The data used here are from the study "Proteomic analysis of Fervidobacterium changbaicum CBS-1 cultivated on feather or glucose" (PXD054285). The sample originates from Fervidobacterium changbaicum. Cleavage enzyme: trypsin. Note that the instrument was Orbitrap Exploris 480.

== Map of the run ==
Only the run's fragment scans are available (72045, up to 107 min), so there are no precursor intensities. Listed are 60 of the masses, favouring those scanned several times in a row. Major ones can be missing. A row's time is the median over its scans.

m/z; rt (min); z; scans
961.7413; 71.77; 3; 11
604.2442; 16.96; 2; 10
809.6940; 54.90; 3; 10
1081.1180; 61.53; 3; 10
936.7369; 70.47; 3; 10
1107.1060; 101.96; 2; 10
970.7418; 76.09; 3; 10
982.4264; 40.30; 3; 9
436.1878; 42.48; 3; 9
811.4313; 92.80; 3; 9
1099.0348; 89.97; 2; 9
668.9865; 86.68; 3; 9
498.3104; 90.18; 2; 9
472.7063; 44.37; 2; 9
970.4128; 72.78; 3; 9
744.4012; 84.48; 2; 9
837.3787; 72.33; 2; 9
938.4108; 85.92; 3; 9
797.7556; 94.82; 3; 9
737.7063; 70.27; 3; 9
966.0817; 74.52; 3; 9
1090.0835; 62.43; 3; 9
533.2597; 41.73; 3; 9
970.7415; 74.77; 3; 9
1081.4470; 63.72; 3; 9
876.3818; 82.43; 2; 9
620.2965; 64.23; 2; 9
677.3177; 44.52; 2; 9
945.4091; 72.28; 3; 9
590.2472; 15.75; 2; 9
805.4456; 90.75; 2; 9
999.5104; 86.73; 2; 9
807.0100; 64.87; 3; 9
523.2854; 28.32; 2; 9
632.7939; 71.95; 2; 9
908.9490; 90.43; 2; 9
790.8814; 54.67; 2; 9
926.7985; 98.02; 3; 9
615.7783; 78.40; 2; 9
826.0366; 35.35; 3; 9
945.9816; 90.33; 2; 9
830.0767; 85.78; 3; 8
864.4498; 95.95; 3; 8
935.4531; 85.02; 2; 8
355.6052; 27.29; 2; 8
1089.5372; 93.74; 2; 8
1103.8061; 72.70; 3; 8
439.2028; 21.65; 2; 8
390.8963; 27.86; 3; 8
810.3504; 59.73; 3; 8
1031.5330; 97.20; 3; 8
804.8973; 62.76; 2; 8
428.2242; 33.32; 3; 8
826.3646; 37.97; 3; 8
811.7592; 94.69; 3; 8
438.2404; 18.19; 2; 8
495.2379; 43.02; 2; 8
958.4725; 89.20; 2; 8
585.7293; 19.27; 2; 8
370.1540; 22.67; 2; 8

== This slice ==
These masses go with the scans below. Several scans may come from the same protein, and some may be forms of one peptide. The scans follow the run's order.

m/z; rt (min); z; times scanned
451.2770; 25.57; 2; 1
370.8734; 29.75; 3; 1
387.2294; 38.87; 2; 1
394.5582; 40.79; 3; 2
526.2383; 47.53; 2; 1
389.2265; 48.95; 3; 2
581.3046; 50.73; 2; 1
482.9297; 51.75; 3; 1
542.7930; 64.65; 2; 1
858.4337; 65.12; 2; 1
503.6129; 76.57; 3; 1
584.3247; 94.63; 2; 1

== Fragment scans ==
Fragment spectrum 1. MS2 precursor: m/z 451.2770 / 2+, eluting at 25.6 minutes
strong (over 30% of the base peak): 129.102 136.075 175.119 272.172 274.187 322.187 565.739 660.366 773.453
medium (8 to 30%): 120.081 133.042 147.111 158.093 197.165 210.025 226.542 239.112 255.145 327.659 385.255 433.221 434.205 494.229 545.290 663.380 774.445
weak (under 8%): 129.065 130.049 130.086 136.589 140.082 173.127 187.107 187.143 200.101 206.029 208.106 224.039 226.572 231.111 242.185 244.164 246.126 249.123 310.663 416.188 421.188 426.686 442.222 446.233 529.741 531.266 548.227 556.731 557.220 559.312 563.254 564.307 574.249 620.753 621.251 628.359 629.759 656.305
Ions assigned: [(158.093, "y1-17"), (175.119, "y1"), (242.185, "b2"), (274.187, "y2"), (446.233, "y4"), (559.312, "y5"), (628.359, "b6"), (660.366, "y6"), (773.453, "y7")]
Assignment: KITIGDVR
Reliability: confident, 99%
Source protein: L-glutamate gamma-semialdehyde dehydrogenase (pruA, A0ABX5QSU3)

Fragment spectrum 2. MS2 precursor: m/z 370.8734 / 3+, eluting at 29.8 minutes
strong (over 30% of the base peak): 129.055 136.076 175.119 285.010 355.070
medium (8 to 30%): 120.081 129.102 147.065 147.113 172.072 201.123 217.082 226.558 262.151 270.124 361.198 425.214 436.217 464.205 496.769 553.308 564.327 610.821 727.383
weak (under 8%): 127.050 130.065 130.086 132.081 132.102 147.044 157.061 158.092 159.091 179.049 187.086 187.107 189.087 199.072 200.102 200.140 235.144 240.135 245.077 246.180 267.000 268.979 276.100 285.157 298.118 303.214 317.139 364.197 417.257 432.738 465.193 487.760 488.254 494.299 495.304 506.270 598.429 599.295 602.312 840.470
Ions assigned: [(120.081, "immonium F"), (129.102, "a2"), (130.086, "y1-17"), (136.076, "immonium Y"), (147.113, "y1"), (285.157, "GNL internal"), (303.214, "y2"), (364.197, "y5(2+)"), (417.257, "y3"), (506.270, "y8(2+)"), (564.327, "y4"), (727.383, "y5"), (840.470, "y6")]
Assignment: VGNLYFNRK
Reliability: confident, 98%
Source protein: L-glutamate gamma-semialdehyde dehydrogenase (pruA, A0ABX5QSU3)

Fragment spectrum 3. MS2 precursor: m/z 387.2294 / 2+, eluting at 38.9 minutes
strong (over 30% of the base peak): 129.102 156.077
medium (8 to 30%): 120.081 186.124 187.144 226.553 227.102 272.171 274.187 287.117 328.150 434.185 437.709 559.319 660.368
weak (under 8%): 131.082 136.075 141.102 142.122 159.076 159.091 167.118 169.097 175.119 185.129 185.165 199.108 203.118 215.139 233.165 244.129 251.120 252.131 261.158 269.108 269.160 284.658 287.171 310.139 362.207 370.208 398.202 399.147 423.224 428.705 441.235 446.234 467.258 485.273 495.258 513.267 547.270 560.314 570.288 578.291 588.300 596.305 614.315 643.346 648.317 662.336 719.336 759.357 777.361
Against scan 1, the neutral mass is about 128.10 Da lighter. The peaks in common include scan 1's y1, y2, y4, y5 and y6.
Ions assigned: [(175.119, "y1"), (187.144, "a2"), (215.139, "b2"), (274.187, "y2"), (446.234, "y4"), (559.319, "y5"), (643.346, "y6-17"), (660.368, "y6")]
Assignment: ITIGDVR
Reliability: fairly confident, 95%
Source protein: L-glutamate gamma-semialdehyde dehydrogenase (pruA, A0ABX5QSU3)

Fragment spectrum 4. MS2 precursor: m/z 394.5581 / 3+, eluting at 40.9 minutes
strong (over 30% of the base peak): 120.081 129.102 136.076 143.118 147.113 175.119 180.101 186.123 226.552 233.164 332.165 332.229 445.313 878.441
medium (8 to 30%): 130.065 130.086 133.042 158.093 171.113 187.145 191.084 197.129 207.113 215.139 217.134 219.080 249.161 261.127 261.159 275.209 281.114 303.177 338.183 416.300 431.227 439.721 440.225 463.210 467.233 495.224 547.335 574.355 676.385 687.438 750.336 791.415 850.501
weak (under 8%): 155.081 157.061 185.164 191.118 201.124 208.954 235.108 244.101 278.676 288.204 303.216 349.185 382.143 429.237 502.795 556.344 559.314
Ions assigned: [(129.102, "y1-18"), (130.086, "y1-17"), (136.076, "immonium Y"), (147.113, "y1"), (197.129, "b2-64"), (261.127, "b2"), (275.209, "y2"), (278.676, "y5-18(2+)"), (332.165, "b3"), (332.229, "y3"), (382.143, "M[+15.9949]AY internal"), (431.227, "b4-64"), (445.313, "y4"), (467.233, "a4"), (495.224, "b4"), (556.344, "y5-18"), (574.355, "y5"), (687.438, "y6"), (850.501, "y7")]
Assignment: IM[+15.9949]AYIEIGKK
Reliability: confident, 99%
Source protein: L-glutamate gamma-semialdehyde dehydrogenase (pruA, A0ABX5QSU3)
Looks chimeric with: MGLSDEMIRK, charge 3, m/z 393.87; its peaks: y2 303.216, y3 416.300, y4 547.335, y5 676.385, y7 878.441

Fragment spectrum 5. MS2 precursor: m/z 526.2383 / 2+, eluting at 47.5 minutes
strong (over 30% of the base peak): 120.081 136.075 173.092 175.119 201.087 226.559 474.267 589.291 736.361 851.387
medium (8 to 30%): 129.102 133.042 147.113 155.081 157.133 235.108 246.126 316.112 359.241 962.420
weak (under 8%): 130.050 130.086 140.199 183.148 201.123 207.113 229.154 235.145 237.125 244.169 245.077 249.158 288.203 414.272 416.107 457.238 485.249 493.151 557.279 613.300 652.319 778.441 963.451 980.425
Ions assigned: [(120.081, "immonium F"), (173.092, "a2"), (175.119, "y1"), (201.087, "b2"), (245.077, "ED internal"), (288.203, "y2"), (316.112, "b3"), (359.241, "y3"), (457.238, "y4-17"), (474.267, "y4"), (589.291, "y5"), (736.361, "y6"), (851.387, "y7"), (962.420, "y8-18"), (980.425, "y8")]
Assignment: AEDFDDALR
Reliability: confident, 99%
Source protein: L-glutamate gamma-semialdehyde dehydrogenase (pruA, A0ABX5QSU3)

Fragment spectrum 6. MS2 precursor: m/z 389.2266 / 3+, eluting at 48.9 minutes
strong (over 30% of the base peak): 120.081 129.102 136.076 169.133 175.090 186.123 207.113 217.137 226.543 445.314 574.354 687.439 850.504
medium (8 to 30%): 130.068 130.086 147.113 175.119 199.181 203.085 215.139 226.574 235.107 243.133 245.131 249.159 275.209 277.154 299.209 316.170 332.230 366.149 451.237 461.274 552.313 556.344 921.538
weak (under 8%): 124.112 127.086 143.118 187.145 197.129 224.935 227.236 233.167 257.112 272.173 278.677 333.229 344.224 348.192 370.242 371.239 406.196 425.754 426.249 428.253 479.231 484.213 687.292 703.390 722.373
Against scan 4, this peptide measures about 15.99 Da lighter. Shared peaks include scan 4's y1, y2, y3, y4, y5, y6 and y7. Shifted by that mass: that scan's b2 to 245.131, b3 to 316.170, b4 to 479.231.
Ions assigned: [(129.102, "y1-18"), (130.086, "y1-17"), (136.076, "immonium Y"), (147.113, "y1"), (175.090, "MA-28 internal"), (186.123, "GK internal"), (203.085, "MA internal"), (207.113, "AY-28 internal"), (215.139, "IE-28 internal"), (217.137, "a2"), (235.107, "AY internal"), (243.133, "IE internal"), (245.131, "b2"), (249.159, "YI-28 internal"), (275.209, "y2"), (277.154, "YI internal"), (278.677, "y5-18(2+)"), (299.209, "IGK internal"), (316.170, "b3"), (332.230, "y3"), (344.224, "y6(2+)"), (348.192, "AYI internal"), (366.149, "MAY internal"), (406.196, "YIE internal"), (425.754, "y7(2+)"), (428.253, "EIGK internal"), (445.314, "y4"), (451.237, "a4"), (461.274, "y8(2+)"), (479.231, "b4"), (556.344, "y5-18"), (574.354, "y5"), (687.439, "y6"), (850.504, "y7"), (921.538, "y8")]
Assignment: IMAYIEIGKK
Reliability: confident, 99%
Source protein: L-glutamate gamma-semialdehyde dehydrogenase (pruA, A0ABX5QSU3)

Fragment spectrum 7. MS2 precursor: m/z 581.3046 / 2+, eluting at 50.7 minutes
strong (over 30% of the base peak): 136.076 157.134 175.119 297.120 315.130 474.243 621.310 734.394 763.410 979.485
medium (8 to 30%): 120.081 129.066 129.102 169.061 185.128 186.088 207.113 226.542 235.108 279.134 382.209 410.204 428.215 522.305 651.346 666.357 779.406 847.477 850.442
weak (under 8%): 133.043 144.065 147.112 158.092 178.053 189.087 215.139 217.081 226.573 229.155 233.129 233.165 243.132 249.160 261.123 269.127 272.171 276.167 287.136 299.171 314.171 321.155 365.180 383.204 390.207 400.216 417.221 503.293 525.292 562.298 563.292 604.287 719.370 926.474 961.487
Ions assigned: [(120.081, "immonium F"), (158.092, "y1-17"), (169.061, "b2-18"), (175.119, "y1"), (186.088, "GQ internal"), (287.136, "a3"), (297.120, "b3-18"), (299.171, "GQL internal"), (315.130, "b3"), (400.216, "a4"), (410.204, "b4-18"), (417.221, "y4"), (428.215, "b4"), (474.243, "y5"), (604.287, "y6-17"), (621.310, "y6"), (734.394, "y7"), (847.477, "y8")]
Assignment: EGQLIFGGNAR
Reliability: confident, 99%
Source protein: L-glutamate gamma-semialdehyde dehydrogenase (pruA, A0ABX5QSU3)

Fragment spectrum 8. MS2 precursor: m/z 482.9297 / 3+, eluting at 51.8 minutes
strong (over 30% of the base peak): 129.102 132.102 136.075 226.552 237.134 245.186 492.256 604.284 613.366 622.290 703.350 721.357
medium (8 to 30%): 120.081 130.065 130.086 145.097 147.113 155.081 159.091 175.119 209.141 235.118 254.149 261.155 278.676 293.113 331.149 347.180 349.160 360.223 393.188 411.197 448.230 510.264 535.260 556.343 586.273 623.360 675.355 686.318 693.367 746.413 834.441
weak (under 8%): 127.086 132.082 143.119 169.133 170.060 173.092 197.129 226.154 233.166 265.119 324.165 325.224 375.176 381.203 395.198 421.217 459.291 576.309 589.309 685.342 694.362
Ions assigned: [(129.102, "y1-18"), (130.086, "y1-17"), (136.075, "immonium Y"), (147.113, "y1"), (159.091, "immonium W"), (261.155, "y2"), (278.676, "y5(2+)"), (360.223, "y3"), (459.291, "y4"), (556.343, "y5"), (613.366, "y6")]
Assignment: YKENWLGPVVNK
Reliability: confident, 99%
Source protein: L-glutamate gamma-semialdehyde dehydrogenase (pruA, A0ABX5QSU3)

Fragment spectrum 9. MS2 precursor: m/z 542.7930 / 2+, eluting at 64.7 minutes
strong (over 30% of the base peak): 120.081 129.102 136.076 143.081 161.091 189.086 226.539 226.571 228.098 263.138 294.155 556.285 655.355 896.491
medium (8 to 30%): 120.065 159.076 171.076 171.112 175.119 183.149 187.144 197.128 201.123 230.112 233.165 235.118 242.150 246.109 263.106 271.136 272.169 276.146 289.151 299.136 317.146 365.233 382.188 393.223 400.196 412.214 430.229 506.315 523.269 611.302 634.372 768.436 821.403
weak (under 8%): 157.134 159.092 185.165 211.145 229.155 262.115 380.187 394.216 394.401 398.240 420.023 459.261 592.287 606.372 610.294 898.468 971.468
Ions assigned: [(120.081, "immonium F"), (159.076, "TG internal"), (161.091, "a2"), (171.076, "b2-18"), (189.086, "b2"), (228.098, "b3-18"), (230.112, "TGA internal"), (235.118, "HP internal"), (242.150, "GAL internal"), (246.109, "b3"), (263.138, "y2"), (289.151, "a4"), (294.155, "GVH internal"), (299.136, "b4-18"), (317.146, "b4"), (382.188, "y3-18"), (393.223, "VGVH internal"), (400.196, "y3"), (412.214, "b5-18"), (430.229, "b5"), (556.285, "y5"), (655.355, "y6"), (768.436, "y7"), (896.491, "y9")]
Assignment: STGALVGVHPF
Reliability: confident, 99%
Source protein: L-glutamate gamma-semialdehyde dehydrogenase (pruA, A0ABX5QSU3)

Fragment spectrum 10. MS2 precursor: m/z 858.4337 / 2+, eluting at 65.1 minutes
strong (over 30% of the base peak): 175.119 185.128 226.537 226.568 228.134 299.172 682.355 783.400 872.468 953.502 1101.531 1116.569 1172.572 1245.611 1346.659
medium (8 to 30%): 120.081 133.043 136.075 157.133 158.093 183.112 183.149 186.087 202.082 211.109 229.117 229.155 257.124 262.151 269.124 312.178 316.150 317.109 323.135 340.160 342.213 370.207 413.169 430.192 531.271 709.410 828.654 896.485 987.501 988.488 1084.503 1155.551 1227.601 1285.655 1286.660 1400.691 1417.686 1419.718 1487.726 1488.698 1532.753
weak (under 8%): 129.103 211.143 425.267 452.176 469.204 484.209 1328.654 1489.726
Ions assigned: [(136.075, "immonium Y"), (157.133, "a2"), (158.093, "y1-17"), (175.119, "y1"), (185.128, "b2"), (186.087, "AN internal"), (257.124, "ANA internal"), (262.151, "y2"), (299.172, "b3"), (342.213, "a4"), (370.207, "b4"), (682.355, "y6"), (783.400, "y7"), (896.485, "y8"), (953.502, "y9"), (1116.569, "y10"), (1227.601, "y11-18"), (1245.611, "y11"), (1328.654, "y12-18"), (1346.659, "y12"), (1417.686, "y13")]
Assignment: IANATEYGLTGSLYSR
Reliability: confident, 99%
Source protein: L-glutamate gamma-semialdehyde dehydrogenase (pruA, A0ABX5QSU3)

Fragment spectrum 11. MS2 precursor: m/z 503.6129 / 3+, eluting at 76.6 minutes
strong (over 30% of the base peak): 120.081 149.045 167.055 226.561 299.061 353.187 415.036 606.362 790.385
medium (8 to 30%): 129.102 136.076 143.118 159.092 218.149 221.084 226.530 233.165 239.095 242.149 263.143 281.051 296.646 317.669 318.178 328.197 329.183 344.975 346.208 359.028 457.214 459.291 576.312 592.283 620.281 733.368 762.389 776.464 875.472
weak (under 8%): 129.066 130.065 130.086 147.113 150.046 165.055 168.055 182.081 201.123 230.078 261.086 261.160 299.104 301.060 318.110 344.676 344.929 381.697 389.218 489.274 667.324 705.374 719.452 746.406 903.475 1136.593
Ions assigned: [(120.081, "immonium F"), (129.066, "b2"), (129.102, "y1-18"), (130.086, "y1-17"), (136.076, "immonium Y"), (147.113, "y1"), (201.123, "y2-17"), (218.149, "y2"), (328.197, "y3-18"), (329.183, "y3-17"), (346.208, "y3"), (389.218, "FLQ internal"), (457.214, "b5"), (459.291, "y4"), (592.283, "a6"), (606.362, "y5"), (620.281, "b6"), (705.374, "a7"), (719.452, "y6"), (733.368, "b7"), (762.389, "a8"), (776.464, "y7"), (790.385, "b8"), (875.472, "a9"), (903.475, "b9")]
Assignment: AGGRDYLGLFLQAK
Reliability: confident, 99%
Source protein: L-glutamate gamma-semialdehyde dehydrogenase (pruA, A0ABX5QSU3)

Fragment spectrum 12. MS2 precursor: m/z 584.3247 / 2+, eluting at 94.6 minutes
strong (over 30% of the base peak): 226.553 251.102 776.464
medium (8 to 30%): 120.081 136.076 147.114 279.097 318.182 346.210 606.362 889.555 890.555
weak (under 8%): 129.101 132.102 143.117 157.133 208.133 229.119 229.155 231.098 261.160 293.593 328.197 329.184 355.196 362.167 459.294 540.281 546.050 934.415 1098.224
Against scan 11, the neutral mass is about 341.18 Da lighter. Recurring here: scan 11's y1, y3, y4, y5 and y7. Shifted by that mass: scan 11's b6 to 279.097 (b2 here).
Ions assigned: [(120.081, "immonium F"), (129.101, "y1-18"), (136.076, "immonium Y"), (147.114, "y1"), (251.102, "a2"), (261.160, "LF internal"), (279.097, "b2"), (318.182, "GLF internal"), (328.197, "y3-18"), (329.184, "y3-17"), (346.210, "y3"), (459.294, "y4"), (606.362, "y5"), (776.464, "y7"), (889.555, "y8"), (890.555, "y8 isotope")]
Assignment: DYLGLFLQAK
Reliability: confident, 99%
Source protein: L-glutamate gamma-semialdehyde dehydrogenase (pruA, A0ABX5QSU3)

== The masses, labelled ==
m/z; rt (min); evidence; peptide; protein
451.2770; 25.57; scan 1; KITIGDVR; pruA
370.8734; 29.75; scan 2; VGNLYFNRK; pruA
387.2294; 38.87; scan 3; ITIGDVR; pruA
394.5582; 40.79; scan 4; IM[+15.9949]AYIEIGKK; pruA
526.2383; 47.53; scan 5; AEDFDDALR; pruA
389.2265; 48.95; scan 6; IMAYIEIGKK; pruA
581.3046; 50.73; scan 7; EGQLIFGGNAR; pruA
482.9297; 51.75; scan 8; YKENWLGPVVNK; pruA
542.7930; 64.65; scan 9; STGALVGVHPF; pruA
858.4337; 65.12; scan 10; IANATEYGLTGSLYSR; pruA
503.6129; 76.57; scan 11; AGGRDYLGLFLQAK; pruA
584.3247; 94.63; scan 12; DYLGLFLQAK; pruA

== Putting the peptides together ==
- Scans 1, 2, 3, 4, 5, 6, 7, 8, 9, 10, 11 and 12: 11 peptides of L-glutamate gamma-semialdehyde dehydrogenase (pruA, A0ABX5QSU3). These scans cover residues 354-373, 379-399, 436-460, 474-493 and 505-518 of its 524 residues.